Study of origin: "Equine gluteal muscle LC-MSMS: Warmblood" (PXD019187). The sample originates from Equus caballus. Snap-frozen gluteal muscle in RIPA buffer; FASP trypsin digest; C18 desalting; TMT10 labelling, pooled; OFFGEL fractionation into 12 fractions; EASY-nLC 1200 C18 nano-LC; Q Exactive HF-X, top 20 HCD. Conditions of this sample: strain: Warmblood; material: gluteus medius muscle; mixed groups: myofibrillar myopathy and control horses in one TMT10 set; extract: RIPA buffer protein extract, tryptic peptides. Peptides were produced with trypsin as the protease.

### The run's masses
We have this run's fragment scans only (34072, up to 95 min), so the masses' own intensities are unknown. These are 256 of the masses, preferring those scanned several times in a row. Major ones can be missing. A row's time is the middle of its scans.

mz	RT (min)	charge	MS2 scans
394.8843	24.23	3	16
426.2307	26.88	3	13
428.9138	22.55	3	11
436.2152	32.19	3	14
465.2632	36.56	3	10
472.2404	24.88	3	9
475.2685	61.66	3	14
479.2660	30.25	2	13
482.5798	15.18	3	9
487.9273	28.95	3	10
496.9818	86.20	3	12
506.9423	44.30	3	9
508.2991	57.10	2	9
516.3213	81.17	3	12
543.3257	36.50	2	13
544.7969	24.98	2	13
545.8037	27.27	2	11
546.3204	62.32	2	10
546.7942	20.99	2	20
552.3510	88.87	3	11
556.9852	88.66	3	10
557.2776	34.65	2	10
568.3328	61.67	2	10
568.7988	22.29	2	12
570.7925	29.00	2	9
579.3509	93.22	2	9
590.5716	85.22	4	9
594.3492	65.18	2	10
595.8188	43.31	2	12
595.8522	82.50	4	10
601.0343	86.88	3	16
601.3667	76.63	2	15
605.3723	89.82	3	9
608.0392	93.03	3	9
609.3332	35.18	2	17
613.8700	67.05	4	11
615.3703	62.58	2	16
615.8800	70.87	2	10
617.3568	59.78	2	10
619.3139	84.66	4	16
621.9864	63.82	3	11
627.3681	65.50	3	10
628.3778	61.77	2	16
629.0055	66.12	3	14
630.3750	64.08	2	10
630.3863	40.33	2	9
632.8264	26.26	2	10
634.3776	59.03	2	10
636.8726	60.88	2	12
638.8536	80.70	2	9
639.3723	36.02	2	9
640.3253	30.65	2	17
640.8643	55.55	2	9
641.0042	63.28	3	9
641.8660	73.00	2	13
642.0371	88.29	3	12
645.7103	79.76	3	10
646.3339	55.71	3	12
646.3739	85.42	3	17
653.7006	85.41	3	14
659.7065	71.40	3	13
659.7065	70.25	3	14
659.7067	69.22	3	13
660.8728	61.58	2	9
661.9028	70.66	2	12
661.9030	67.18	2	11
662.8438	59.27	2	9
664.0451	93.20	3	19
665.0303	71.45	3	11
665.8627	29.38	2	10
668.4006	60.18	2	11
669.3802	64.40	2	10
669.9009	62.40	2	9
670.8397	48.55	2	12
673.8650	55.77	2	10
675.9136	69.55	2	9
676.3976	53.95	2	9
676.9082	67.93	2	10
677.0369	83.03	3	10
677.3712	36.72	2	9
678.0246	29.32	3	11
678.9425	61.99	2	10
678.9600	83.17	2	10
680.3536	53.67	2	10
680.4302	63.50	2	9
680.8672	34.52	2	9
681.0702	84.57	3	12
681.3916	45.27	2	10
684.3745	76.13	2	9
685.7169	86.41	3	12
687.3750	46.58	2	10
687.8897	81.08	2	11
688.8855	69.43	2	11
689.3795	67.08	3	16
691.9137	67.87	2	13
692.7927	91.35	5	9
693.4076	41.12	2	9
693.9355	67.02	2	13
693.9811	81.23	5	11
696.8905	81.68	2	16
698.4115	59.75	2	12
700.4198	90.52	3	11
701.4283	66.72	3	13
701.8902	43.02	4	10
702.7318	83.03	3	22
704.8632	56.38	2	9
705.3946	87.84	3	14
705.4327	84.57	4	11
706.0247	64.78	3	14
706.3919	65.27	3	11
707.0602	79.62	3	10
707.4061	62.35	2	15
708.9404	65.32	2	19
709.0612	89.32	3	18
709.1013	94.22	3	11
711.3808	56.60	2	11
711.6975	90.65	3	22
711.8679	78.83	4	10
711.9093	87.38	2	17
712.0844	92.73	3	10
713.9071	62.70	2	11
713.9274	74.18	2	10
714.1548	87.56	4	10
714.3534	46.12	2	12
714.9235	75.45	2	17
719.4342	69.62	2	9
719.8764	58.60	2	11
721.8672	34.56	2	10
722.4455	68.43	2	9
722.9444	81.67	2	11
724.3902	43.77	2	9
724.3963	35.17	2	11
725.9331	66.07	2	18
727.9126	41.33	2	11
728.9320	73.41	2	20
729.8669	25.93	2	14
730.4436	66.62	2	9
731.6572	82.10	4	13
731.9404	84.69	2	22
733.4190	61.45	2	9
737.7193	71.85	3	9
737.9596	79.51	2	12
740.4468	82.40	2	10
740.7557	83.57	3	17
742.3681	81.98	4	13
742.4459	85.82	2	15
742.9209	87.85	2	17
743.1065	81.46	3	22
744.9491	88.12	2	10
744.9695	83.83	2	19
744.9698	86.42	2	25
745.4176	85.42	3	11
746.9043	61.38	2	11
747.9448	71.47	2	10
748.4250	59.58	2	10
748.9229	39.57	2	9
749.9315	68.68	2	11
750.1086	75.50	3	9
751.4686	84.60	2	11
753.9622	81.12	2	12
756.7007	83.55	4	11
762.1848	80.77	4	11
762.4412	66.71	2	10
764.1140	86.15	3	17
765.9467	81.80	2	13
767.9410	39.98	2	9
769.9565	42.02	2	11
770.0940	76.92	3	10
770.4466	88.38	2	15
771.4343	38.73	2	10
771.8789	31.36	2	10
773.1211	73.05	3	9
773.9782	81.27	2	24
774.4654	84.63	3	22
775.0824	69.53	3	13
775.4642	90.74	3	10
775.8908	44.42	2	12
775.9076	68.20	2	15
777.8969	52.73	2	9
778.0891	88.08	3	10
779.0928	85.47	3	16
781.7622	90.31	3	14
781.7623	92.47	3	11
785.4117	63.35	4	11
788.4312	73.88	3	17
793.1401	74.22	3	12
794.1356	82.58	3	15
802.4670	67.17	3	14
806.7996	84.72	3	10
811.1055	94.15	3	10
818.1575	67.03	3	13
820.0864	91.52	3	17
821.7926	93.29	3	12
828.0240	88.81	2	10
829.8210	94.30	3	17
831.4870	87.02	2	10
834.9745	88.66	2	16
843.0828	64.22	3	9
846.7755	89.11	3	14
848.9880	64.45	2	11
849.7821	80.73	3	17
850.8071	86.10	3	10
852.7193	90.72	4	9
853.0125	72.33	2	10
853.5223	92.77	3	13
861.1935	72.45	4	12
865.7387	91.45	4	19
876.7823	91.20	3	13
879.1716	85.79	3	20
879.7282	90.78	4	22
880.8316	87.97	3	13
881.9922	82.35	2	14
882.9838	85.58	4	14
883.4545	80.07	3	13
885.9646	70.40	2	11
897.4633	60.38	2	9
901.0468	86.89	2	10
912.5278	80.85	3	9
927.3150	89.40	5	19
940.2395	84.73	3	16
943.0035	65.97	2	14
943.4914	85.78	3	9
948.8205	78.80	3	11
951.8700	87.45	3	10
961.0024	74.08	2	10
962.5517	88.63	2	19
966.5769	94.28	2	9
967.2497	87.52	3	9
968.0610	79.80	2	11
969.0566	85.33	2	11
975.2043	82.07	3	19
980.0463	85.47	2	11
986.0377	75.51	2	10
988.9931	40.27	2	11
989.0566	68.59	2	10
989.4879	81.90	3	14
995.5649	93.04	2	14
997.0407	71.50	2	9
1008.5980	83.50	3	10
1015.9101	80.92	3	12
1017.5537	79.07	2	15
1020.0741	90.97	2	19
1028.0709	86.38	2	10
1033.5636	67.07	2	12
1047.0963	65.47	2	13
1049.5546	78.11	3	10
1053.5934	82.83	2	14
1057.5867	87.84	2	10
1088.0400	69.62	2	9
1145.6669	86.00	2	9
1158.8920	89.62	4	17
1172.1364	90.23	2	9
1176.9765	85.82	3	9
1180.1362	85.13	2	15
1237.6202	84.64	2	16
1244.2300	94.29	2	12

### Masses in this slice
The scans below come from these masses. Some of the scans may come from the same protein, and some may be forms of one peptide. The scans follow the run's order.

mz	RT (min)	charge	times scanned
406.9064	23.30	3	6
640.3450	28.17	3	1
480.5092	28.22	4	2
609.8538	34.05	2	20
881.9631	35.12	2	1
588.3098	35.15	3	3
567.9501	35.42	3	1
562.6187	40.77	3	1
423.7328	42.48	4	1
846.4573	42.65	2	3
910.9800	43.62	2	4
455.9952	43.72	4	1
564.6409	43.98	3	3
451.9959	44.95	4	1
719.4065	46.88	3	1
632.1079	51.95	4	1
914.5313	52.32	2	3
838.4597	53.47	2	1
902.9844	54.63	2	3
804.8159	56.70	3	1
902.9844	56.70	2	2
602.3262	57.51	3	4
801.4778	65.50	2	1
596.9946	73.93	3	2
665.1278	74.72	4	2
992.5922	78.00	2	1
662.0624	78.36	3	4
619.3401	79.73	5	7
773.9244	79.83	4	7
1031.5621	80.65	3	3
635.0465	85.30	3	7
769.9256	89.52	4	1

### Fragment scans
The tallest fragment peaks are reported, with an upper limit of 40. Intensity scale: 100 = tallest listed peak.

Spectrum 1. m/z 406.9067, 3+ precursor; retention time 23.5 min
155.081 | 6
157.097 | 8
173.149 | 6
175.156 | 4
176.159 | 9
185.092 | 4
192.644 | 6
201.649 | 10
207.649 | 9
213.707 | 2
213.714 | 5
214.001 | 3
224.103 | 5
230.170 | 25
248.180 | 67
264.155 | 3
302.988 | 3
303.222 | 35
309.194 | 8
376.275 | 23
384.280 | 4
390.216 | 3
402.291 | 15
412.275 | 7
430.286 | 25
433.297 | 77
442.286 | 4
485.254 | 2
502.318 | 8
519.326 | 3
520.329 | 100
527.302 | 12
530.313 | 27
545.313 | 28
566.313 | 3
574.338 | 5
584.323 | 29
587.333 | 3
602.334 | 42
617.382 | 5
Rank 1: [TMT6plex]-TVDGPSGK[TMT6plex] [firm]
Peak assignments: {"155.081": "int GP", "157.097": "int PS-CO", "185.092": "int PS", "230.170": "cleaved tag", "303.222": "a1", "309.194": "y4 2+", "376.275": "y1", "402.291": "a2", "412.275": "b2-H2O", "430.286": "b2", "433.297": "y2", "502.318": "y3-H2O", "520.329": "y3", "527.302": "b3-H2O", "545.313": "b3", "574.338": "a4", "584.323": "b4-H2O", "602.334": "b4", "617.382": "y4"}

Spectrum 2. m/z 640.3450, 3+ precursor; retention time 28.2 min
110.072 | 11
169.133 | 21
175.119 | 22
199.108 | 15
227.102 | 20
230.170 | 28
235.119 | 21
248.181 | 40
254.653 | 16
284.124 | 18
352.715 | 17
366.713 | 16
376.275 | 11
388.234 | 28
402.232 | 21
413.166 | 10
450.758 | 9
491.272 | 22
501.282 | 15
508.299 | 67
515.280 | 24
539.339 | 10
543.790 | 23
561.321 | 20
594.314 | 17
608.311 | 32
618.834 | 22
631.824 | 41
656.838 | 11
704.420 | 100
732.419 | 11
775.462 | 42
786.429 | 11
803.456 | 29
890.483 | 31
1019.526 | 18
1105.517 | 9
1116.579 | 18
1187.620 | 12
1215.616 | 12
Rank 1: [TMT6plex]-RATSSAPEGEPVPHVR [firm]
Peak assignments: {"110.072": "immonium H", "175.119": "y1", "199.108": "int PE-CO", "227.102": "int PE", "230.170": "cleaved tag", "235.119": "int PH", "254.653": "y4 2+", "284.124": "int PEG", "352.715": "y6 2+", "366.713": "b5 2+", "402.232": "b6 2+", "413.166": "int PEGE", "450.758": "b7 2+", "491.272": "y4-NH3", "508.299": "y4", "515.280": "b8 2+", "543.790": "b9 2+", "594.314": "y11 2+", "608.311": "b10 2+", "656.838": "b11 2+", "704.420": "y6", "732.419": "b5", "775.462": "a6", "786.429": "b6-NH3", "803.456": "b6", "890.483": "y8", "1019.526": "y9", "1116.579": "y10", "1187.620": "y11", "1215.616": "b10"}

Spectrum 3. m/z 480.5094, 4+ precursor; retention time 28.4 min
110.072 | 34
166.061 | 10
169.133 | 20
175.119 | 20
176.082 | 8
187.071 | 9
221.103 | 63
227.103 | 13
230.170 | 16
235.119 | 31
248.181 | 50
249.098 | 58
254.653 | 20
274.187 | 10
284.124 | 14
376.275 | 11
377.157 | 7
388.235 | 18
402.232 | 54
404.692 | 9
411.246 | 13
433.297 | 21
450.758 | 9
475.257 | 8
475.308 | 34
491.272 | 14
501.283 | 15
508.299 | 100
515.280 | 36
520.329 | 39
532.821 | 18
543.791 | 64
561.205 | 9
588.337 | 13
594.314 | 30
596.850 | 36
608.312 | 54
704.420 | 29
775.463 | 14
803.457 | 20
Same neutral mass as scan 2, at another charge and at about the same time. Shared peaks include that scan's b8 2+, b9 2+, b10 2+, y1, y4, y4 2+, y6 and y11 2+.
Rank 1: [TMT6plex]-RATSSAPEGEPVPHVR [firm]
Peak assignments: {"110.072": "immonium H", "175.119": "y1", "187.071": "int EG", "227.103": "int PE", "230.170": "cleaved tag", "235.119": "int PH", "254.653": "y4 2+", "274.187": "y2", "284.124": "int PEG", "402.232": "b6 2+", "411.246": "y3", "450.758": "b7 2+", "491.272": "y4-NH3", "508.299": "y4", "515.280": "b8 2+", "543.791": "b9 2+", "594.314": "y11 2+", "608.312": "b10 2+", "704.420": "y6", "775.463": "a6", "803.457": "b6"}

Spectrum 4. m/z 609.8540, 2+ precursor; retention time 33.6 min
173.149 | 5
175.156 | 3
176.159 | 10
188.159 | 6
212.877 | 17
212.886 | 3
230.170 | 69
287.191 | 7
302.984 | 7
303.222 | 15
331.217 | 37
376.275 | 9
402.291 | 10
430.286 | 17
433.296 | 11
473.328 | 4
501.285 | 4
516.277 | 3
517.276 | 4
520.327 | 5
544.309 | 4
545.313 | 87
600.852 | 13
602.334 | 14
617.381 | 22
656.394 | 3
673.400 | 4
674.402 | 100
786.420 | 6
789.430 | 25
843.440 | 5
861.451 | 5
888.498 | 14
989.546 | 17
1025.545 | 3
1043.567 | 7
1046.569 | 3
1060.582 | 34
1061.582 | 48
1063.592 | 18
Same neutral mass as scan 1, at another charge, but 10 min later. The peaks in common include that scan's b2, b3, b4, y1, y2, y3 and y4.
Rank 1: [TMT6plex]-TVDGPSGK[TMT6plex] [firm]
Peak assignments: {"230.170": "cleaved tag", "303.222": "a1", "331.217": "b1", "376.275": "y1", "402.291": "a2", "430.286": "b2", "433.296": "y2", "520.327": "y3", "545.313": "b3", "600.852": "parent-H2O 2+", "602.334": "b4", "617.381": "y4", "656.394": "y5-H2O", "674.402": "y5", "786.420": "b6", "789.430": "y6", "843.440": "b7", "888.498": "y7"}

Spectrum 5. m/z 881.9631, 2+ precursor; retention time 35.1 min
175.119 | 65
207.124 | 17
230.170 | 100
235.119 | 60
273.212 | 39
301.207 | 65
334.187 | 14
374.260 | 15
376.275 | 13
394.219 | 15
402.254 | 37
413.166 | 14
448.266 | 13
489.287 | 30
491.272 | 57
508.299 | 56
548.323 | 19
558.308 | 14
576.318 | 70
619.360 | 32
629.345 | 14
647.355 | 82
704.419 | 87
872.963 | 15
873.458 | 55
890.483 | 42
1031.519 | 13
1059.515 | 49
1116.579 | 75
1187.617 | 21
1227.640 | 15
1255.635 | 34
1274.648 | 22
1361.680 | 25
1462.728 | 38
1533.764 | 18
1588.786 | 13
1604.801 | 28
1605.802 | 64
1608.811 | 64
Relative to scan 3, the neutral mass is about 156.10 Da lighter. The peaks in common include that scan's y1, y4 and y6. Shifted by that mass: that scan's b6 to 647.355 (b5 here).
Rank 1: [TMT6plex]-ATSSAPEGEPVPHVR [firm]
Peak assignments: {"175.119": "y1", "207.124": "int PH-CO", "230.170": "cleaved tag", "235.119": "int PH", "273.212": "a1", "301.207": "b1", "334.187": "int VPH", "374.260": "a2", "394.219": "y3-NH3", "402.254": "b2", "413.166": "int PEGE", "489.287": "b3", "491.272": "y4-NH3", "508.299": "y4", "548.323": "a4", "558.308": "b4-H2O", "576.318": "b4", "619.360": "a5", "629.345": "b5-H2O", "647.355": "b5", "704.419": "y6", "872.963": "parent-H2O 2+", "873.458": "b7", "890.483": "y8", "1031.519": "a9", "1059.515": "b9", "1116.579": "y10", "1187.617": "y11", "1227.640": "a11", "1255.635": "b11", "1274.648": "y12", "1361.680": "y13", "1462.728": "y14"}

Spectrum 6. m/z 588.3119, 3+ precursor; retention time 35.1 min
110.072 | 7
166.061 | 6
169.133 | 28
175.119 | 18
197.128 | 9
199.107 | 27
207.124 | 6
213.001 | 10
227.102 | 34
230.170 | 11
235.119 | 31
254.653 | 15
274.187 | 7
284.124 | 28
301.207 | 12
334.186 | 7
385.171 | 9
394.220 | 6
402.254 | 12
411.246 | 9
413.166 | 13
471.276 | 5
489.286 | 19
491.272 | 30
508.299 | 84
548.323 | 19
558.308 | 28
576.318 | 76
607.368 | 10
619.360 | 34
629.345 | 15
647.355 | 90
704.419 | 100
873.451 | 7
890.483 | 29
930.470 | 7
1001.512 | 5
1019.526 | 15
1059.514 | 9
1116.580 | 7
Same neutral mass as scan 5, in a different charge state and at about the same time. Shared peaks include that scan's b5, b7, b9, y1, y4, y6, y8 and y10.
Rank 1: [TMT6plex]-ATSSAPEGEPVPHVR [firm]
Peak assignments: {"110.072": "immonium H", "169.133": "int PV-CO", "175.119": "y1", "197.128": "int PV", "199.107": "int PE-CO", "207.124": "int PH-CO", "227.102": "int PE", "230.170": "cleaved tag", "235.119": "int PH", "254.653": "y4 2+", "274.187": "y2", "284.124": "int PEG", "301.207": "b1", "334.186": "int VPH", "385.171": "int SAPE", "394.220": "y3-NH3", "402.254": "b2", "411.246": "y3", "413.166": "int PEGE", "471.276": "b3-H2O", "489.286": "b3", "491.272": "y4-NH3", "508.299": "y4", "548.323": "a4", "558.308": "b4-H2O", "576.318": "b4", "607.368": "y5", "619.360": "a5", "629.345": "b5-H2O", "647.355": "b5", "704.419": "y6", "873.451": "b7", "890.483": "y8", "930.470": "b8", "1001.512": "y9-H2O", "1019.526": "y9", "1059.514": "b9", "1116.580": "y10"}

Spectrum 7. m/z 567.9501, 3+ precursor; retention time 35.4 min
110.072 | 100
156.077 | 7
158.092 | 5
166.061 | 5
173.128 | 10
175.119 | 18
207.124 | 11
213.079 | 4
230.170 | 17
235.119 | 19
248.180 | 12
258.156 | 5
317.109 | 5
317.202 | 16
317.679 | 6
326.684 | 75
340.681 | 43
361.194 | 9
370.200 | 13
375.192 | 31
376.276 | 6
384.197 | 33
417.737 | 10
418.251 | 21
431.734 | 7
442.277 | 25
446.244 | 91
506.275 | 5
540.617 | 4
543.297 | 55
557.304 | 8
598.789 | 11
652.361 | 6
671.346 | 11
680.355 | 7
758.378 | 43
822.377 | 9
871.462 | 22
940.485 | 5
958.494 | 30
Rank 1: [TMT6plex]-SEPHSLSNDALM[Oxidation]R [firm]
Peak assignments: {"110.072": "immonium H", "158.092": "y1-NH3", "175.119": "y1", "207.124": "int PH-CO", "230.170": "cleaved tag", "235.119": "int PH", "258.156": "y2-CH4SO", "317.109": "int SND", "317.202": "b1", "340.681": "b4 2+", "375.192": "b5-H2O 2+", "384.197": "b5 2+", "418.251": "a2", "431.734": "b6-H2O 2+", "442.277": "y4-CH4SO", "446.244": "b2", "506.275": "y4", "543.297": "b3", "557.304": "y5-CH4SO", "598.789": "b9 2+", "652.361": "a4", "671.346": "y6-CH4SO", "680.355": "b4", "758.378": "y7-CH4SO", "822.377": "y7", "871.462": "y8-CH4SO", "958.494": "y9-CH4SO"}

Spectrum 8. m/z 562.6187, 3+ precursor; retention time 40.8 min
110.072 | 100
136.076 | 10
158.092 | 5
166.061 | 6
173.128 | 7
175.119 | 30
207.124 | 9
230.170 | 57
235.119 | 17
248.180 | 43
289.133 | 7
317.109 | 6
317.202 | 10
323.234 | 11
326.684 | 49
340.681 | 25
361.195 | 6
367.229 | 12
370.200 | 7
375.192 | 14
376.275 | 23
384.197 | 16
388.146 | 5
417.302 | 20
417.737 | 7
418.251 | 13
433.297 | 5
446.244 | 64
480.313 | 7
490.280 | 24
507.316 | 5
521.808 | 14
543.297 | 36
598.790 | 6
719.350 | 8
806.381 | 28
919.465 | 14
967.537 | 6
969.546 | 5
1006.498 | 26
Against scan 7, the neutral mass is about 15.99 Da lighter. The peaks in common include scan 7's b1, b2, b3, b4 2+, b5 2+, b9 2+ and y1. Moved by the same mass: that scan's y4 to 490.280, y7 to 806.381.
Rank 1: [TMT6plex]-SEPHSLSNDALMR [firm]
Peak assignments: {"110.072": "immonium H", "158.092": "y1-NH3", "175.119": "y1", "207.124": "int PH-CO", "230.170": "cleaved tag", "235.119": "int PH", "289.133": "y2-NH3", "317.109": "int SND", "317.202": "b1", "340.681": "b4 2+", "375.192": "b5-H2O 2+", "384.197": "b5 2+", "388.146": "int SNDA", "418.251": "a2", "446.244": "b2", "490.280": "y4", "543.297": "b3", "598.790": "b9 2+", "719.350": "y6", "806.381": "y7", "919.465": "y8", "1006.498": "y9"}

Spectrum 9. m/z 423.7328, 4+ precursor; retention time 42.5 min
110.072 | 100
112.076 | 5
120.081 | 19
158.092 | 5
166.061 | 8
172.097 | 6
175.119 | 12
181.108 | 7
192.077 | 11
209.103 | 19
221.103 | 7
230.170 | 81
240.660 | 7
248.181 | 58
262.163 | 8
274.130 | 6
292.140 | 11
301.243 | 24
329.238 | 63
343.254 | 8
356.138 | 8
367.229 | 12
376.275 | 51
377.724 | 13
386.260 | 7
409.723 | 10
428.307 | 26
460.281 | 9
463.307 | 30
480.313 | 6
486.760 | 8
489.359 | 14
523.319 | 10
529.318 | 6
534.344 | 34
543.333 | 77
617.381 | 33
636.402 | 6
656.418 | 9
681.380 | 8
Rank 1: [TMT6plex]-VVDLM[Oxidation]AHM[Oxidation]ASK[TMT6plex] [firm]
Peak assignments: {"110.072": "immonium H", "181.108": "int AH-CO", "209.103": "int AH", "230.170": "cleaved tag", "301.243": "a1", "329.238": "b1", "356.138": "int M[Oxidation]AH", "376.275": "y1", "377.724": "y5-CH4SO 2+", "409.723": "y5 2+", "428.307": "b2", "463.307": "y2", "534.344": "y3", "543.333": "b3", "617.381": "y4-CH4SO", "656.418": "b4", "681.380": "y4"}

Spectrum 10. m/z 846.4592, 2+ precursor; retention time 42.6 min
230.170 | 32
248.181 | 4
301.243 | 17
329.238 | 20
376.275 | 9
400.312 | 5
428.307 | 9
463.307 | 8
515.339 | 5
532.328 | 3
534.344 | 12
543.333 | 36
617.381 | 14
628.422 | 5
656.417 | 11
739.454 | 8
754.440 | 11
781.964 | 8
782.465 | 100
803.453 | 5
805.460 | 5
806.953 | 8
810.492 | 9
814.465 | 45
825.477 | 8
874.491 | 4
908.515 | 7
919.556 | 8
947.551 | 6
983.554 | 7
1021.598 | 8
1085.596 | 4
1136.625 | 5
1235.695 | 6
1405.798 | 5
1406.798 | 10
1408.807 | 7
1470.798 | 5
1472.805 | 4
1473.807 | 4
The same neutral mass as scan 9, at another charge and at about the same time. Shared peaks include that scan's b1, b2, b3, b4, y1, y2 and y3.
Rank 1: [TMT6plex]-VVDLM[Oxidation]AHM[Oxidation]ASK[TMT6plex] [firm]
Peak assignments: {"230.170": "cleaved tag", "301.243": "a1", "329.238": "b1", "376.275": "y1", "400.312": "a2", "428.307": "b2", "463.307": "y2", "515.339": "a3", "534.344": "y3", "543.333": "b3", "617.381": "y4-CH4SO", "628.422": "a4", "656.417": "b4", "739.454": "b5-CH4SO", "754.440": "y5-CH4SO", "803.453": "b5", "810.492": "b6-CH4SO", "814.465": "parent-CH4SO 2+", "825.477": "y6-CH4SO", "874.491": "b6", "947.551": "b7-CH4SO", "1085.596": "y8-CH4SO"}

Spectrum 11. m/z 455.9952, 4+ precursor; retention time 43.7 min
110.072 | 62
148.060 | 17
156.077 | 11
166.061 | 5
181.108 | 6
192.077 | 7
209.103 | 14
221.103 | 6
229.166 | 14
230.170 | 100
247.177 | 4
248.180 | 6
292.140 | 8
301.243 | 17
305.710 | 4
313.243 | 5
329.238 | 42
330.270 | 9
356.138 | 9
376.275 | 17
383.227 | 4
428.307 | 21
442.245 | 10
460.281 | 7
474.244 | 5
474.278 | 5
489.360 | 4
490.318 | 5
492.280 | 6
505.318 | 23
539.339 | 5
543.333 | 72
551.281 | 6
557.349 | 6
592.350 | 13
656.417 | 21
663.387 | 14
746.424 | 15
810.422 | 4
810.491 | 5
Against scan 10, the neutral mass is about 129.05 Da heavier. Shared peaks include scan 10's b1, b2, b3 and b4. Shifted by that mass: that scan's y1 to 505.318 (y2 here), y2 to 592.350 (y3 here), y3 to 663.387 (y4 here).
Rank 1: [TMT6plex]-VVDLM[Oxidation]AHM[Oxidation]ASK[TMT6plex]E [firm]
Peak assignments: {"110.072": "immonium H", "148.060": "y1", "181.108": "int AH-CO", "209.103": "int AH", "230.170": "cleaved tag", "301.243": "a1", "329.238": "b1", "356.138": "int M[Oxidation]AH", "428.307": "b2", "442.245": "y6-CH4SO 2+", "474.244": "y6 2+", "505.318": "y2", "543.333": "b3", "592.350": "y3", "656.417": "b4", "663.387": "y4", "746.424": "y5-CH4SO", "810.422": "y5", "810.491": "b6-CH4SO"}

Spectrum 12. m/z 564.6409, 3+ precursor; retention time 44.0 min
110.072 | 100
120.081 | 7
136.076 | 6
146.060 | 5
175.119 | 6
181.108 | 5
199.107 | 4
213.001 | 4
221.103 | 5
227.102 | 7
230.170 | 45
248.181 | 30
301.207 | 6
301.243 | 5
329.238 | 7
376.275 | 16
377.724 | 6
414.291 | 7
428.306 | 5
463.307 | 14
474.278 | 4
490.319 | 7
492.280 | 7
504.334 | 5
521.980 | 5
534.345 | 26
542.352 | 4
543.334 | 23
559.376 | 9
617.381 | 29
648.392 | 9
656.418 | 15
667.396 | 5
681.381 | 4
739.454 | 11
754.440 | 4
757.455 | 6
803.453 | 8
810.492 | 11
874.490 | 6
The same neutral mass as scan 9, at another charge. The peaks in common include that scan's b1, b2, b3, b4, y1, y2, y3 and y4.
Rank 1: [TMT6plex]-VVDLM[Oxidation]AHM[Oxidation]ASK[TMT6plex] [firm]
Peak assignments: {"110.072": "immonium H", "230.170": "cleaved tag", "301.243": "a1", "329.238": "b1", "376.275": "y1", "428.306": "b2", "463.307": "y2", "534.345": "y3", "543.334": "b3", "617.381": "y4-CH4SO", "656.418": "b4", "681.381": "y4", "739.454": "b5-CH4SO", "754.440": "y5-CH4SO", "803.453": "b5", "810.492": "b6-CH4SO", "874.490": "b6"}

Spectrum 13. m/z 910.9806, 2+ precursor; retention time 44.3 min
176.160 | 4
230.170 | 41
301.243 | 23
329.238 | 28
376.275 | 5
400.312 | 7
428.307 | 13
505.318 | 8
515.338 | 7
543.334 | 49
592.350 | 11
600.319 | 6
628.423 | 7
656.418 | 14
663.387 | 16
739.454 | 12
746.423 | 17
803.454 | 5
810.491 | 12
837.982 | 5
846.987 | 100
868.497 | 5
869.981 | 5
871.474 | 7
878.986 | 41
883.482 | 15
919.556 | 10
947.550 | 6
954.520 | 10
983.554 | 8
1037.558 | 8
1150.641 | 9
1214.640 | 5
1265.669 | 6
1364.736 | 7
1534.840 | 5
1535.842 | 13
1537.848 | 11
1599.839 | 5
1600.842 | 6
Same neutral mass as scan 11, at another charge. Shared peaks include that scan's b1, b2, b3, b4, y2, y3 and y4.
Rank 1: [TMT6plex]-VVDLM[Oxidation]AHM[Oxidation]ASK[TMT6plex]E [firm]
Peak assignments: {"230.170": "cleaved tag", "301.243": "a1", "329.238": "b1", "400.312": "a2", "428.307": "b2", "505.318": "y2", "515.338": "a3", "543.334": "b3", "592.350": "y3", "628.423": "a4", "656.418": "b4", "663.387": "y4", "739.454": "b5-CH4SO", "746.423": "y5-CH4SO", "803.454": "b5", "810.491": "b6-CH4SO", "878.986": "parent-CH4SO 2+", "883.482": "y6-CH4SO", "947.550": "b7-CH4SO", "954.520": "y7-CH4SO", "1214.640": "y9-CH4SO"}

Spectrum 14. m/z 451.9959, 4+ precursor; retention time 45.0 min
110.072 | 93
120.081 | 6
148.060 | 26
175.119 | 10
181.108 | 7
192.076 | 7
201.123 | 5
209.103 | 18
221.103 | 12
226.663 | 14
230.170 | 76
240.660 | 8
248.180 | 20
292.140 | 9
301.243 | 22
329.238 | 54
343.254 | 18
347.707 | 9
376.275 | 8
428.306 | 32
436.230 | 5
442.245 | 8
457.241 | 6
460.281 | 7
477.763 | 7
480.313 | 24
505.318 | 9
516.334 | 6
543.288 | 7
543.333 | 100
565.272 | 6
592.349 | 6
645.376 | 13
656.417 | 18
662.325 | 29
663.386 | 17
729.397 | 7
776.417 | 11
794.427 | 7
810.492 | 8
Against scan 13, this peptide measures about 15.99 Da lighter. Recurring here: scan 13's b1, b2, b3, b4, y2, y3 and y4.
Rank 1: [TMT6plex]-VVDLM[Oxidation]AHMASK[TMT6plex]E [firm]
Peak assignments: {"110.072": "immonium H", "148.060": "y1", "181.108": "int AH-CO", "209.103": "int AH", "230.170": "cleaved tag", "301.243": "a1", "329.238": "b1", "428.306": "b2", "457.241": "y6-H2O 2+", "505.318": "y2", "516.334": "int ASK[TMT6plex]", "543.333": "b3", "592.349": "y3", "645.376": "y4-H2O", "656.417": "b4", "663.386": "y4", "776.417": "y5-H2O", "794.427": "y5", "810.492": "b6-CH4SO"}

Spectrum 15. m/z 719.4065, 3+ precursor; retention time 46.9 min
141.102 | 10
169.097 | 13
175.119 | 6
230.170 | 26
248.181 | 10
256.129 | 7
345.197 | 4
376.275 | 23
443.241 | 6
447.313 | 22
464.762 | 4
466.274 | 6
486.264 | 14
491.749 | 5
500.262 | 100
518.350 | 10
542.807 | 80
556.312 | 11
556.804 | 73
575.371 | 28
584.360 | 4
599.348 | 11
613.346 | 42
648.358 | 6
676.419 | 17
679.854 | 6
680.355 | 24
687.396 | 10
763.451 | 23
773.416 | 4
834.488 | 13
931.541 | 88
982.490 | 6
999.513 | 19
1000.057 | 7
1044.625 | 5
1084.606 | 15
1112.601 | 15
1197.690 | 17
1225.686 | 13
Rank 1: [TMT6plex]-DGRGAAQNIIPASTGAAK[TMT6plex] [firm]
Peak assignments: {"141.102": "int PA-CO", "169.097": "int PA", "230.170": "cleaved tag", "256.129": "int PAS", "345.197": "b1", "376.275": "y1", "443.241": "b7 2+", "447.313": "y2", "466.274": "y8 2+", "491.749": "b8-NH3 2+", "500.262": "b8 2+", "518.350": "y3", "556.804": "b9 2+", "575.371": "y4", "613.346": "b10 2+", "676.419": "y5", "763.451": "y6", "834.488": "y7", "931.541": "y8", "982.490": "b8-NH3", "999.513": "b8", "1044.625": "y9", "1084.606": "a9", "1112.601": "b9", "1197.690": "a10", "1225.686": "b10"}

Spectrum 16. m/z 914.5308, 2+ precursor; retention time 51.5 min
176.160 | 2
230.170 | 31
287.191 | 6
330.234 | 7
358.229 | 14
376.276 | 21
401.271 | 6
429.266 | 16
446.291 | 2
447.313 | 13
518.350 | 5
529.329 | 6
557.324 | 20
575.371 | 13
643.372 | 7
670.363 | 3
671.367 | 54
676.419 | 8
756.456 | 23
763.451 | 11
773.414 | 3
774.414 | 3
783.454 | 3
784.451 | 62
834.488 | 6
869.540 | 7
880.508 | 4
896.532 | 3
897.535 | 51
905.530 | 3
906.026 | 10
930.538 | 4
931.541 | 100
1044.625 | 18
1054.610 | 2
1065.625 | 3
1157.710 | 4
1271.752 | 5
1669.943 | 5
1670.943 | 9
Compared with scan 15, the neutral mass is about 328.15 Da lighter. Recurring here: that scan's y2, y3, y4, y5, y6, y7, y8 and y9. Shifted by that mass: scan 15's b8 to 671.367 (b5 here), b9 to 784.451 (b6 here), b10 to 897.535 (b7 here).
Rank 1: [TMT6plex]-GAAQNIIPASTGAAK[TMT6plex] [firm]
Peak assignments: {"230.170": "cleaved tag", "287.191": "b1", "330.234": "a2", "358.229": "b2", "376.276": "y1", "401.271": "a3", "429.266": "b3", "447.313": "y2", "518.350": "y3", "529.329": "a4", "557.324": "b4", "575.371": "y4", "643.372": "a5", "671.367": "b5", "676.419": "y5", "756.456": "a6", "763.451": "y6", "784.451": "b6", "834.488": "y7", "869.540": "a7", "880.508": "b7-NH3", "897.535": "b7", "905.530": "parent-H2O 2+", "906.026": "parent-NH3 2+", "931.541": "y8", "1044.625": "y9", "1065.625": "b9", "1157.710": "y10", "1271.752": "y11"}

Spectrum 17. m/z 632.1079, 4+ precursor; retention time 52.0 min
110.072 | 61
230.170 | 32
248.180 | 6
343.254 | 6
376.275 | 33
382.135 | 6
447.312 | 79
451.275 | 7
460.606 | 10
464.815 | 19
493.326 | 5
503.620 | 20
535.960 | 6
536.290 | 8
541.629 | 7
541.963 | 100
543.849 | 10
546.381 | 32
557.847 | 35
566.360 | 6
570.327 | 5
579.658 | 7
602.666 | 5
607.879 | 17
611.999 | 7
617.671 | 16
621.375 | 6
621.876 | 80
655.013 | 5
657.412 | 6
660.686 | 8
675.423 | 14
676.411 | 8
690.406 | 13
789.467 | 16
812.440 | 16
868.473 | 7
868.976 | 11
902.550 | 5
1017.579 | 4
Rank 1: [TMT6plex]-IIK[TMT6plex]DGEQHEDLNEVAK[TMT6plex] [firm]
Peak assignments: {"110.072": "immonium H", "230.170": "cleaved tag", "343.254": "b1", "376.275": "y1", "382.135": "int HED", "447.312": "y2", "460.606": "b8 3+", "464.815": "b4 2+", "493.326": "b5 2+", "503.620": "b9 3+", "541.963": "b10 3+", "546.381": "y3", "557.847": "b6 2+", "579.658": "b11 3+", "617.671": "b12 3+", "621.876": "b7 2+", "657.412": "y4-H2O", "660.686": "b13 3+", "675.423": "y4", "690.406": "b8 2+", "789.467": "y5", "812.440": "b10 2+", "868.976": "b11 2+", "902.550": "y6", "1017.579": "y7"}

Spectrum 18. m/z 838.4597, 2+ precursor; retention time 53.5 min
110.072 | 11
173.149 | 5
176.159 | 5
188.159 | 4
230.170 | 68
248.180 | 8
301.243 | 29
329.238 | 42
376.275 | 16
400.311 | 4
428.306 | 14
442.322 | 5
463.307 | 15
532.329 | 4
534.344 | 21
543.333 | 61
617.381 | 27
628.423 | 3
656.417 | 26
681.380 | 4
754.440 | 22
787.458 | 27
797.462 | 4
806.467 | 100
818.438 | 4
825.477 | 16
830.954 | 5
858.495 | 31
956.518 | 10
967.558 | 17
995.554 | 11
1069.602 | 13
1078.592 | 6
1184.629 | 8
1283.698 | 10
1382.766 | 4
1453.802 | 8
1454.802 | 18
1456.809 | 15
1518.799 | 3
Relative to scan 12, the neutral mass is about 16.00 Da lighter. Shared peaks include that scan's b1, b2, b3, b4, y1, y2, y3 and y4. Moved by the same mass: that scan's b5 to 787.458, b6 to 858.495.
Rank 1: [TMT6plex]-VVDLMAHM[Oxidation]ASK[TMT6plex] [firm]
Peak assignments: {"110.072": "immonium H", "230.170": "cleaved tag", "301.243": "a1", "329.238": "b1", "376.275": "y1", "400.311": "a2", "428.306": "b2", "463.307": "y2", "534.344": "y3", "543.333": "b3", "617.381": "y4-CH4SO", "628.423": "a4", "656.417": "b4", "681.380": "y4", "754.440": "y5-CH4SO", "787.458": "b5", "806.467": "parent-CH4SO 2+", "818.438": "y5", "825.477": "y6-CH4SO", "858.495": "b6", "956.518": "y7-CH4SO", "967.558": "a7", "995.554": "b7", "1069.602": "y8-CH4SO", "1078.592": "b8-CH4SO", "1184.629": "y9-CH4SO", "1283.698": "y10-CH4SO"}

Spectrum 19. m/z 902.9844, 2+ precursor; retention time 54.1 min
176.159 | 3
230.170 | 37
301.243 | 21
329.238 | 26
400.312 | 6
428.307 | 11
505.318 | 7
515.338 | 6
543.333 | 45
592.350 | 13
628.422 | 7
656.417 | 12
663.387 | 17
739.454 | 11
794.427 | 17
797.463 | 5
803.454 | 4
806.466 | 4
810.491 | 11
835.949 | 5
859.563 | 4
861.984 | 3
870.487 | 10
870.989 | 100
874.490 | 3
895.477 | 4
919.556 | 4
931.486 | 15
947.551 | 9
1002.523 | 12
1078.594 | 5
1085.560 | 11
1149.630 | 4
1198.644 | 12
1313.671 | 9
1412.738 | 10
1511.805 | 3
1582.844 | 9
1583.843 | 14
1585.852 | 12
Same neutral mass as scan 14, in a different charge state, but 9 min later. Shared peaks include that scan's b1, b2, b3, b4, y2, y3, y4 and y5.
Rank 1: [TMT6plex]-VVDLM[Oxidation]AHMASK[TMT6plex]E [firm]
Peak assignments: {"230.170": "cleaved tag", "301.243": "a1", "329.238": "b1", "400.312": "a2", "428.307": "b2", "505.318": "y2", "515.338": "a3", "543.333": "b3", "592.350": "y3", "628.422": "a4", "656.417": "b4", "663.387": "y4", "739.454": "b5-CH4SO", "794.427": "y5", "803.454": "b5", "810.491": "b6-CH4SO", "870.989": "parent-CH4SO 2+", "874.490": "b6", "931.486": "y6", "947.551": "b7-CH4SO", "1002.523": "y7", "1078.594": "b8-CH4SO", "1085.560": "y8-CH4SO", "1149.630": "b9-CH4SO", "1198.644": "y9-CH4SO", "1313.671": "y10-CH4SO", "1412.738": "y11-CH4SO"}

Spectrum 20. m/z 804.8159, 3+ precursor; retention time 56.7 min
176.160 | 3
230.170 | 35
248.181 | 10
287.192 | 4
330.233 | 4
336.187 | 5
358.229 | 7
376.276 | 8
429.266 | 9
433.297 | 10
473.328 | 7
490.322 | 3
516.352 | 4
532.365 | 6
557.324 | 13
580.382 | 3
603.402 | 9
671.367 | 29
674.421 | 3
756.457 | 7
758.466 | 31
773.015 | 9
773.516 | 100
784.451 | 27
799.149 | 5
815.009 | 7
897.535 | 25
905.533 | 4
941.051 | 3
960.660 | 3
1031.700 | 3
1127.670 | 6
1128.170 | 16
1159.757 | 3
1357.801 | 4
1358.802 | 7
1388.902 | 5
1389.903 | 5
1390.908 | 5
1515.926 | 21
Compared with scan 16, this peptide measures about 584.38 Da heavier. The peaks in common include scan 16's b1, b2, b3, b4, b5, b6, b7 and y1. Shifted by that mass: that scan's y2 to 1031.700 (y6 here), y4 to 1159.757 (y8 here), y8 to 1515.926 (y12 here).
Rank 1: [TMT6plex]-GAAQNIIPASTGAAK[TMT6plex]AVGK[TMT6plex] [firm]
Peak assignments: {"230.170": "cleaved tag", "287.192": "b1", "330.233": "a2", "358.229": "b2", "376.276": "y1", "429.266": "b3", "433.297": "y2", "516.352": "y6 2+", "532.365": "y3", "557.324": "b4", "580.382": "y8 2+", "603.402": "y4", "671.367": "b5", "674.421": "y10 2+", "756.457": "a6", "758.466": "y12 2+", "784.451": "b6", "799.149": "parent-NH3 3+", "815.009": "y13 2+", "897.535": "b7", "905.533": "b15 2+", "941.051": "b16 2+", "960.660": "y5", "1031.700": "y6", "1159.757": "y8", "1515.926": "y12"}

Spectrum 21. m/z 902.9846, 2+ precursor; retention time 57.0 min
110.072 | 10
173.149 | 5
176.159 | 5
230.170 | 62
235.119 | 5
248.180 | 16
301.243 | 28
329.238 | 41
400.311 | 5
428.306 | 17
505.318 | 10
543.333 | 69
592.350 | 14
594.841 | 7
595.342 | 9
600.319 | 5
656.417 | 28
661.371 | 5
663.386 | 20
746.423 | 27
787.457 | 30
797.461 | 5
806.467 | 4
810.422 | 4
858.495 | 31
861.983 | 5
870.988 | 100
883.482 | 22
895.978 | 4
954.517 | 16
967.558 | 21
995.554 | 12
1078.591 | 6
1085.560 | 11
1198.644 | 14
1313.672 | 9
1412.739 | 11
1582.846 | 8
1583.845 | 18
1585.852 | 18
The same neutral mass as scan 14, in a different charge state, but 12 min later. A modification may sit on another residue here, which would move the fragments between the two sites. The peaks in common include that scan's b1, b2, b3, b4, y2, y3 and y4.
Rank 1: [TMT6plex]-VVDLMAHM[Oxidation]ASK[TMT6plex]E [firm]
Peak assignments: {"110.072": "immonium H", "230.170": "cleaved tag", "301.243": "a1", "329.238": "b1", "400.311": "a2", "428.306": "b2", "505.318": "y2", "543.333": "b3", "592.350": "y3", "656.417": "b4", "663.386": "y4", "746.423": "y5-CH4SO", "787.457": "b5", "810.422": "y5", "858.495": "b6", "870.988": "parent-CH4SO 2+", "883.482": "y6-CH4SO", "954.517": "y7-CH4SO", "967.558": "a7", "995.554": "b7", "1078.591": "b8-CH4SO", "1085.560": "y8-CH4SO", "1198.644": "y9-CH4SO", "1313.672": "y10-CH4SO", "1412.739": "y11-CH4SO"}

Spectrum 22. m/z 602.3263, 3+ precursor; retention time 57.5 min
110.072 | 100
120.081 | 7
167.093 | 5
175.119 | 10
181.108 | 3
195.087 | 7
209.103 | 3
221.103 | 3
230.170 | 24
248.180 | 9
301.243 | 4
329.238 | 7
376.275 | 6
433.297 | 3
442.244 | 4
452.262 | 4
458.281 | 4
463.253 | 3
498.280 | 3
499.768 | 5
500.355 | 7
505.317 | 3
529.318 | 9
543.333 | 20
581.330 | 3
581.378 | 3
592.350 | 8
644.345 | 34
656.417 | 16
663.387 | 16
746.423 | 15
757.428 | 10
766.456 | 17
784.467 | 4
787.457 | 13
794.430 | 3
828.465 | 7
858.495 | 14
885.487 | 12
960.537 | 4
Same neutral mass as scan 21, at another charge. Shared peaks include that scan's b1, b3, b4, b5, b6, y2, y3 and y4.
Rank 1: [TMT6plex]-VVDLMAHM[Oxidation]ASK[TMT6plex]E [firm]
Peak assignments: {"110.072": "immonium H", "181.108": "int AH-CO", "209.103": "int AH", "230.170": "cleaved tag", "301.243": "a1", "329.238": "b1", "498.280": "b7 2+", "505.317": "y2", "543.333": "b3", "592.350": "y3", "656.417": "b4", "663.387": "y4", "746.423": "y5-CH4SO", "787.457": "b5", "858.495": "b6"}

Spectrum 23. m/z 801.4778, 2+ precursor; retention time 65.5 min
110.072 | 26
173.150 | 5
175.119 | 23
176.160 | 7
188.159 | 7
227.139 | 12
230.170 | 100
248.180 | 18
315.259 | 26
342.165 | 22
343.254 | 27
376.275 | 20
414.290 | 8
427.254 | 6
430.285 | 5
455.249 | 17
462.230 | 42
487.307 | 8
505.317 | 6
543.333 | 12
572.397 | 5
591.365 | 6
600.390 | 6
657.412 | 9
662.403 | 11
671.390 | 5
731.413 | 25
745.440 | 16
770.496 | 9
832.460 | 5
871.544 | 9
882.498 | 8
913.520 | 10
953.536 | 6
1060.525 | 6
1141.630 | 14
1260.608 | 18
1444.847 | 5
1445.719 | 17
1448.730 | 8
Rank 1: [TMT6plex]-ISGLGLTPEEK[TMT6plex] [firm]
Peak assignments: {"230.170": "cleaved tag", "315.259": "a1", "343.254": "b1", "376.275": "y1", "430.285": "b2", "487.307": "b3", "505.317": "y2", "572.397": "a4", "600.390": "b4", "657.412": "b5", "731.413": "y4", "770.496": "b6", "832.460": "y5", "871.544": "b7"}
Further peaks fit a co-eluting peptide: [TMT6plex]-IAEQELLDASER [z=2] - y1 175.119, b2 414.290, y4 462.230, b3 543.333, b4 671.390, b6 913.520, y9 1060.525, b8 1141.630, y11 1260.608

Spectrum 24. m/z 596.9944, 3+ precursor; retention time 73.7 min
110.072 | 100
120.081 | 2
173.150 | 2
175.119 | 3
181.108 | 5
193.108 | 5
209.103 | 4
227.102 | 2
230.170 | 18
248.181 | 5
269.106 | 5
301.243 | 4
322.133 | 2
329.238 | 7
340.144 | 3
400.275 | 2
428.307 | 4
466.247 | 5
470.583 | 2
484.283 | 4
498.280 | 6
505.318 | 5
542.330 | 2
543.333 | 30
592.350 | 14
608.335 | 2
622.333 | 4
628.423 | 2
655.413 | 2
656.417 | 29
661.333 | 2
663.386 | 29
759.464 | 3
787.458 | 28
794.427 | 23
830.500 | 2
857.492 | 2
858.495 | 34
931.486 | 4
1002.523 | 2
Compared with scan 19, this peptide measures about 15.99 Da lighter. Recurring here: scan 19's b3, b4, y2, y3, y4, y5, y6 and y7. Shifted by that mass: scan 19's b5 to 787.458, b6 to 858.495.
Rank 1: [TMT6plex]-VVDLMAHMASK[TMT6plex]E [firm]
Peak assignments: {"110.072": "immonium H", "181.108": "int AH-CO", "209.103": "int AH", "230.170": "cleaved tag", "269.106": "int HM", "301.243": "a1", "329.238": "b1", "340.144": "int MAH", "428.307": "b2", "466.247": "y6 2+", "498.280": "b7 2+", "505.318": "y2", "543.333": "b3", "592.350": "y3", "628.423": "a4", "656.417": "b4", "663.386": "y4", "759.464": "a5", "787.458": "b5", "794.427": "y5", "830.500": "a6", "858.495": "b6", "931.486": "y6", "1002.523": "y7"}

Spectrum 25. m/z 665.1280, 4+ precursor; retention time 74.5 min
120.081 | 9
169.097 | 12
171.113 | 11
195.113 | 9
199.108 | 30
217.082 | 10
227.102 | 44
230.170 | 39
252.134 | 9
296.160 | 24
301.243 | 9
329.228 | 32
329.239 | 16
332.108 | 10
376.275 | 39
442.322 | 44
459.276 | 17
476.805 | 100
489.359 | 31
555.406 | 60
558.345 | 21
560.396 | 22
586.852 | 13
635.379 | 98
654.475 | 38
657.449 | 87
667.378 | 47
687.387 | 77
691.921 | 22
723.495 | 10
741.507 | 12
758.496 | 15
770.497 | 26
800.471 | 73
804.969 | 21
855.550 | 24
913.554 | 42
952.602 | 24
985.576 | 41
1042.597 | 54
Rank 1: [TMT6plex]-VLIVSEDPELPYM[Oxidation]RPPLSK[TMT6plex] [firm]
Peak assignments: {"230.170": "cleaved tag", "301.243": "a1", "329.239": "b1", "332.108": "int SED", "376.275": "y1", "442.322": "b2", "555.406": "b3", "635.379": "y9-CH4SO 2+", "654.475": "b4", "667.378": "y9 2+", "723.495": "b5-H2O", "741.507": "b5", "770.497": "y5", "985.576": "b7"}
Further peaks fit a co-eluting peptide: [TMT6plex]-TQVELLEPPTPALK[TMT6plex] [z=3] - b2 459.276, y2 489.359, b3 558.345, y3 560.396, y4 657.449, b4 687.387, y5 758.496, b5 800.471, y6 855.550, b6 913.554, y7 952.602, b7 1042.597

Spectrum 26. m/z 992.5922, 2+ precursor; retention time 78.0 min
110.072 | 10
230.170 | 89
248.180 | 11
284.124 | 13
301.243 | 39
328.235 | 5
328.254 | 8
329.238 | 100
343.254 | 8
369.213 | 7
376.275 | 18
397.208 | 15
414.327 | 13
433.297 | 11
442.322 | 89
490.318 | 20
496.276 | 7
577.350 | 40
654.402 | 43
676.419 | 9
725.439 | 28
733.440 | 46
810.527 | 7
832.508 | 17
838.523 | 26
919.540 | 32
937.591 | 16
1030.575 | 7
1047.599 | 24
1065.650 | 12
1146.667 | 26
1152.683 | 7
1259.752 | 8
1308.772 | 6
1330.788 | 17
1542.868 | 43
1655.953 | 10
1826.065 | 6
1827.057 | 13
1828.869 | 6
Rank 1: [TMT6plex]-VLPDAIVQSVGVSGGK[TMT6plex] [firm]
Peak assignments: {"230.170": "cleaved tag", "284.124": "int PDA", "301.243": "a1", "329.238": "b1", "376.275": "y1", "397.208": "int LPDA", "414.327": "a2", "433.297": "y2", "442.322": "b2", "490.318": "y3", "496.276": "int PDAIV", "577.350": "y4", "654.402": "b4", "676.419": "y5", "725.439": "b5", "733.440": "y6", "810.527": "a6", "832.508": "y7", "838.523": "b6", "919.540": "y8", "937.591": "b7", "1030.575": "y9-NH3", "1047.599": "y9", "1065.650": "b8", "1146.667": "y10", "1152.683": "b9", "1259.752": "y11", "1308.772": "b11", "1330.788": "y12", "1542.868": "y14", "1655.953": "y15"}

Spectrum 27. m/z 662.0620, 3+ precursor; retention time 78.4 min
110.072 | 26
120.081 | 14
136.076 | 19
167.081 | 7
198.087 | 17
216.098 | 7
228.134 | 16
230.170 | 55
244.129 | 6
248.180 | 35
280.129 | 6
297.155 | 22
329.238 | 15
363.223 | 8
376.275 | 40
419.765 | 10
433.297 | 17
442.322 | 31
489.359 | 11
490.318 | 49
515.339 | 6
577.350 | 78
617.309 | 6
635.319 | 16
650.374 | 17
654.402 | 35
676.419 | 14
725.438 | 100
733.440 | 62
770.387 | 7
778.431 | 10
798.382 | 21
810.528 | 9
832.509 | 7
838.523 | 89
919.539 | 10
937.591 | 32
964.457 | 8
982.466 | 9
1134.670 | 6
Same neutral mass as scan 26, in a different charge state and at about the same time. Shared peaks include scan 26's y1, y2, y3, y4, y5, y6, y7 and y8.
Rank 1: [TMT6plex]-VLPDAIVQSVGVSGGK[TMT6plex] [firm]
Peak assignments: {"198.087": "int QS-H2O", "216.098": "int QS", "228.134": "int VQ", "230.170": "cleaved tag", "244.129": "int SVG", "329.238": "b1", "376.275": "y1", "433.297": "y2", "442.322": "b2", "490.318": "y3", "577.350": "y4", "654.402": "b4", "676.419": "y5", "725.438": "b5", "733.440": "y6", "810.528": "a6", "832.509": "y7", "838.523": "b6", "919.539": "y8", "937.591": "b7", "1134.670": "b9-H2O"}

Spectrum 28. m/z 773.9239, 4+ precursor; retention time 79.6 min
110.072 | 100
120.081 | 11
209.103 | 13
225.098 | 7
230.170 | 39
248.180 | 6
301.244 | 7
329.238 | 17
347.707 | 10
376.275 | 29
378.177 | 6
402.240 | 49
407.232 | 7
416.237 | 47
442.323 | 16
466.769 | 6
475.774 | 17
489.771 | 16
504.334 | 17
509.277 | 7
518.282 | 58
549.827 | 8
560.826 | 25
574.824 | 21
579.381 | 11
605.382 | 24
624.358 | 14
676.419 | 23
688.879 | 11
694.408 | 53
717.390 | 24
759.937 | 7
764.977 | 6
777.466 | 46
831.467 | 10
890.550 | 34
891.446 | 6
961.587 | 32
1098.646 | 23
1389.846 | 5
Rank 1: [TMT6plex]-VIHDHFGIVEGLM[Oxidation]TTVHAITATQK[TMT6plex] [firm]
Peak assignments: {"110.072": "immonium H", "120.081": "immonium F", "209.103": "int HA", "230.170": "cleaved tag", "301.244": "a1", "329.238": "b1", "347.707": "b4 2+", "376.275": "y1", "407.232": "b5-H2O 2+", "416.237": "b5 2+", "442.323": "b2", "489.771": "b6 2+", "504.334": "y2", "509.277": "b7-H2O 2+", "518.282": "b7 2+", "549.827": "y8 2+", "574.824": "b8 2+", "579.381": "b3", "605.382": "y3", "624.358": "b9 2+", "676.419": "y4", "688.879": "b10 2+", "694.408": "b4", "717.390": "b11 2+", "777.466": "y5", "831.467": "b5", "890.550": "y6", "961.587": "y7", "1098.646": "y8"}

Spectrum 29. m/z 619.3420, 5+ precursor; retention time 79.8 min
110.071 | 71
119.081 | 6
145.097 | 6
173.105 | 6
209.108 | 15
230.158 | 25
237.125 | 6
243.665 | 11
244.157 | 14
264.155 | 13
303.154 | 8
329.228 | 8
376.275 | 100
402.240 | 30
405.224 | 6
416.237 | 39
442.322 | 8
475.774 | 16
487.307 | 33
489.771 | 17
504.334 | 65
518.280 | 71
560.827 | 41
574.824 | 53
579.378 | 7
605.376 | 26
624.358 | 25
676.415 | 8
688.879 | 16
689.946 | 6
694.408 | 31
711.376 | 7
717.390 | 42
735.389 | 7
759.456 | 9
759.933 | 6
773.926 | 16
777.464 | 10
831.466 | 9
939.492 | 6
The same neutral mass as scan 28, at another charge and at about the same time. Shared peaks include scan 28's b9 2+, b10 2+, b11 2+, y1, y2, y3, y4 and y5.
Rank 1: [TMT6plex]-VIHDHFGIVEGLM[Oxidation]TTVHAITATQK[TMT6plex] [firm]
Peak assignments: {"110.071": "immonium H", "244.157": "y2-NH3 2+", "376.275": "y1", "416.237": "b5 2+", "442.322": "b2", "487.307": "y2-NH3", "489.771": "b6 2+", "504.334": "y2", "518.280": "b7 2+", "574.824": "b8 2+", "579.378": "b3", "605.376": "y3", "624.358": "b9 2+", "676.415": "y4", "688.879": "b10 2+", "694.408": "b4", "711.376": "b17 3+", "717.390": "b11 2+", "759.456": "y5-H2O", "773.926": "b12 2+", "777.464": "y5", "831.466": "b5", "939.492": "b15-H2O 2+"}

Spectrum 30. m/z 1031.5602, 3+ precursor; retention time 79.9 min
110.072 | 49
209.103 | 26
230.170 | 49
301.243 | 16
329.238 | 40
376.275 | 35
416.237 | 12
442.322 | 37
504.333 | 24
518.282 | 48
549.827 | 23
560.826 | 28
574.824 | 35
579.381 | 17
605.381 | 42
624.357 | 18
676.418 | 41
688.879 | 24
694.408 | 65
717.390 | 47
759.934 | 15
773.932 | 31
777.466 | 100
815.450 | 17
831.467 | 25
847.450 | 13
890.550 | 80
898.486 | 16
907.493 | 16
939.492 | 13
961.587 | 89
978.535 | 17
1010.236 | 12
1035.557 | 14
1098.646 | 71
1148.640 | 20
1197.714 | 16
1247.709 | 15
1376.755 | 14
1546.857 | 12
Same neutral mass as scan 28, in a different charge state and at about the same time. Recurring here: scan 28's y2, y3, y4, y5, y6, y7, y8 and y8 2+.
Rank 1: [TMT6plex]-VIHDHFGIVEGLM[Oxidation]TTVHAITATQK[TMT6plex] [firm]
Peak assignments: {"110.072": "immonium H", "209.103": "int HA", "230.170": "cleaved tag", "301.243": "a1", "329.238": "b1", "376.275": "y1", "416.237": "b5 2+", "442.322": "b2", "504.333": "y2", "518.282": "b7 2+", "549.827": "y8 2+", "574.824": "b8 2+", "579.381": "b3", "605.381": "y3", "624.357": "b9 2+", "676.418": "y4", "688.879": "b10 2+", "694.408": "b4", "717.390": "b11 2+", "773.932": "b12 2+", "777.466": "y5", "831.467": "b5", "847.450": "b13 2+", "890.550": "y6", "939.492": "b15-H2O 2+", "961.587": "y7", "978.535": "b6", "1010.236": "parent-CH4SO 3+", "1035.557": "b7", "1098.646": "y8", "1148.640": "b8", "1197.714": "y9", "1247.709": "b9", "1376.755": "b10", "1546.857": "b12"}

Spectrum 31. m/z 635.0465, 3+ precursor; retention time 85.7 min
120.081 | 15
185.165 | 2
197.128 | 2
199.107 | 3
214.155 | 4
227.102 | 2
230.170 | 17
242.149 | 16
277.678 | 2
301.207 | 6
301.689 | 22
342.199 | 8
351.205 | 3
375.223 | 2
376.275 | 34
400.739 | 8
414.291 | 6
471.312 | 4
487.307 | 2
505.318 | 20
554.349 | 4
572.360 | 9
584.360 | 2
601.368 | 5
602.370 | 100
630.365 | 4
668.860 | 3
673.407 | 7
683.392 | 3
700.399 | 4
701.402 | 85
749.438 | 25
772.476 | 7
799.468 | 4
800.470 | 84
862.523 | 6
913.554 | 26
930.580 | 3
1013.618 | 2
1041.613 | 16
Rank 1: [TMT6plex]-ALGTEVIQLFPEK[TMT6plex] [firm]
Peak assignments: {"120.081": "immonium F", "199.107": "int PE-CO", "214.155": "int IQ-CO", "227.102": "int PE", "230.170": "cleaved tag", "242.149": "int IQ", "301.207": "b1", "301.689": "y3 2+", "342.199": "int EVI", "375.223": "y4 2+", "376.275": "y1", "414.291": "b2", "471.312": "b3", "487.307": "y2-H2O", "505.318": "y2", "554.349": "b4-H2O", "572.360": "b4", "584.360": "y3-H2O", "602.370": "y3", "673.407": "a5", "683.392": "b5-H2O", "701.402": "b5", "749.438": "y4", "772.476": "a6", "800.470": "b6", "862.523": "y5", "913.554": "b7", "1013.618": "a8", "1041.613": "b8"}

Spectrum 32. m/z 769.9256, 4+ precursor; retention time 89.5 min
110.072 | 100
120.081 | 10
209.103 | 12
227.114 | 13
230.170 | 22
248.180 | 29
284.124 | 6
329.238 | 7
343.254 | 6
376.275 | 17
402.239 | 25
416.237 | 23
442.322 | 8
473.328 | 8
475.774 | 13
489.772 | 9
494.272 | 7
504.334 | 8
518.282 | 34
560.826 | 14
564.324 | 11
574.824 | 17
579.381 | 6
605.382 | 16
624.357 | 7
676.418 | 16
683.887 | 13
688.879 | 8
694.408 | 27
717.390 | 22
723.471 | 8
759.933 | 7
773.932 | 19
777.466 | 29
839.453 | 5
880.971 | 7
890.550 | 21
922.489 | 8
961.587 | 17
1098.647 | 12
Compared with scan 30, this peptide measures about 15.99 Da lighter. Shared peaks include scan 30's y1, y2, y3, y4, y5, y6, y7 and y8. Shifted by that mass, divided by the ion's charge: that scan's b13 2+ to 839.453.
Rank 1: [TMT6plex]-VIHDHFGIVEGLMTTVHAITATQK[TMT6plex] [firm]
Peak assignments: {"110.072": "immonium H", "120.081": "immonium F", "209.103": "int HA", "230.170": "cleaved tag", "329.238": "b1", "376.275": "y1", "416.237": "b5 2+", "442.322": "b2", "489.772": "b6 2+", "504.334": "y2", "518.282": "b7 2+", "574.824": "b8 2+", "579.381": "b3", "605.382": "y3", "624.357": "b9 2+", "676.418": "y4", "688.879": "b10 2+", "694.408": "b4", "717.390": "b11 2+", "773.932": "b12 2+", "777.466": "y5", "839.453": "b13 2+", "880.971": "b14-H2O 2+", "890.550": "y6", "961.587": "y7", "1098.647": "y8"}

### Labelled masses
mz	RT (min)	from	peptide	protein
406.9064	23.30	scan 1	[TMT6plex]-TVDGPSGK[TMT6plex]	GAPDH
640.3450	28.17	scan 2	[TMT6plex]-RATSSAPEGEPVPHVR	AIFM1
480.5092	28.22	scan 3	[TMT6plex]-RATSSAPEGEPVPHVR	AIFM1
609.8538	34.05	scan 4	[TMT6plex]-TVDGPSGK[TMT6plex]	GAPDH
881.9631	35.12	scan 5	[TMT6plex]-ATSSAPEGEPVPHVR	AIFM1
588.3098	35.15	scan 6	[TMT6plex]-ATSSAPEGEPVPHVR	AIFM1
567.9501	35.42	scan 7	[TMT6plex]-SEPHSLSNDALM[Oxidation]R	DIABLO
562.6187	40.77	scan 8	[TMT6plex]-SEPHSLSNDALMR	DIABLO
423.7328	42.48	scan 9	[TMT6plex]-VVDLM[Oxidation]AHM[Oxidation]ASK[TMT6plex]	GAPDH
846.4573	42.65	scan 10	[TMT6plex]-VVDLM[Oxidation]AHM[Oxidation]ASK[TMT6plex]	GAPDH
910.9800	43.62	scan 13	[TMT6plex]-VVDLM[Oxidation]AHM[Oxidation]ASK[TMT6plex]E	GAPDH
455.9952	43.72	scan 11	[TMT6plex]-VVDLM[Oxidation]AHM[Oxidation]ASK[TMT6plex]E	GAPDH
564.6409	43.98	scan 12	[TMT6plex]-VVDLM[Oxidation]AHM[Oxidation]ASK[TMT6plex]	GAPDH
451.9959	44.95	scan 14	[TMT6plex]-VVDLM[Oxidation]AHMASK[TMT6plex]E	GAPDH
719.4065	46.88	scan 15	[TMT6plex]-DGRGAAQNIIPASTGAAK[TMT6plex]	GAPDH
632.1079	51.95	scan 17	[TMT6plex]-IIK[TMT6plex]DGEQHEDLNEVAK[TMT6plex]	AIFM1
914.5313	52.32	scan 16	[TMT6plex]-GAAQNIIPASTGAAK[TMT6plex]	GAPDH
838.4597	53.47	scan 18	[TMT6plex]-VVDLMAHM[Oxidation]ASK[TMT6plex]	GAPDH
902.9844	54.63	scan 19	[TMT6plex]-VVDLM[Oxidation]AHMASK[TMT6plex]E	GAPDH
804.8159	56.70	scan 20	[TMT6plex]-GAAQNIIPASTGAAK[TMT6plex]AVGK[TMT6plex]	GAPDH
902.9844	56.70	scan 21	[TMT6plex]-VVDLMAHM[Oxidation]ASK[TMT6plex]E	GAPDH
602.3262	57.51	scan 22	[TMT6plex]-VVDLMAHM[Oxidation]ASK[TMT6plex]E	GAPDH
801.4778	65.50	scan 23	[TMT6plex]-ISGLGLTPEEK[TMT6plex]	AIFM1
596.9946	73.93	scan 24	[TMT6plex]-VVDLMAHMASK[TMT6plex]E	GAPDH
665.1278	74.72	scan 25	[TMT6plex]-VLIVSEDPELPYM[Oxidation]RPPLSK[TMT6plex]	AIFM1
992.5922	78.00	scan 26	[TMT6plex]-VLPDAIVQSVGVSGGK[TMT6plex]	AIFM1
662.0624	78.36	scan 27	[TMT6plex]-VLPDAIVQSVGVSGGK[TMT6plex]	AIFM1
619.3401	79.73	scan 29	[TMT6plex]-VIHDHFGIVEGLM[Oxidation]TTVHAITATQK[TMT6plex]	GAPDH
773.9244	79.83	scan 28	[TMT6plex]-VIHDHFGIVEGLM[Oxidation]TTVHAITATQK[TMT6plex]	GAPDH
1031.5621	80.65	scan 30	[TMT6plex]-VIHDHFGIVEGLM[Oxidation]TTVHAITATQK[TMT6plex]	GAPDH
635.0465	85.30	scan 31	[TMT6plex]-ALGTEVIQLFPEK[TMT6plex]	AIFM1
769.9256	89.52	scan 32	[TMT6plex]-VIHDHFGIVEGLMTTVHAITATQK[TMT6plex]	GAPDH

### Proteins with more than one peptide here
- Scans 1, 4, 9, 10, 11, 12, 13, 14, 15, 16, 18, 19, 20, 21, 22, 24, 28, 29, 30 and 32: 7 peptides of Glyceraldehyde-3-phosphate dehydrogenase (GAPDH, A0A9L0SCR2). These scans cover residues 175-206, 210-231 and 336-347 of its 347 residues.
- Scans 2, 3, 5, 6, 17, 23, 25, 26, 27 and 31: 7 peptides of Apoptosis-inducing factor 1, mitochondrial (AIFM1, F6WXF6). These scans cover residues 99-109, 112-127, 159-177, 325-337, 363-378 and 603-618 of its 625 residues.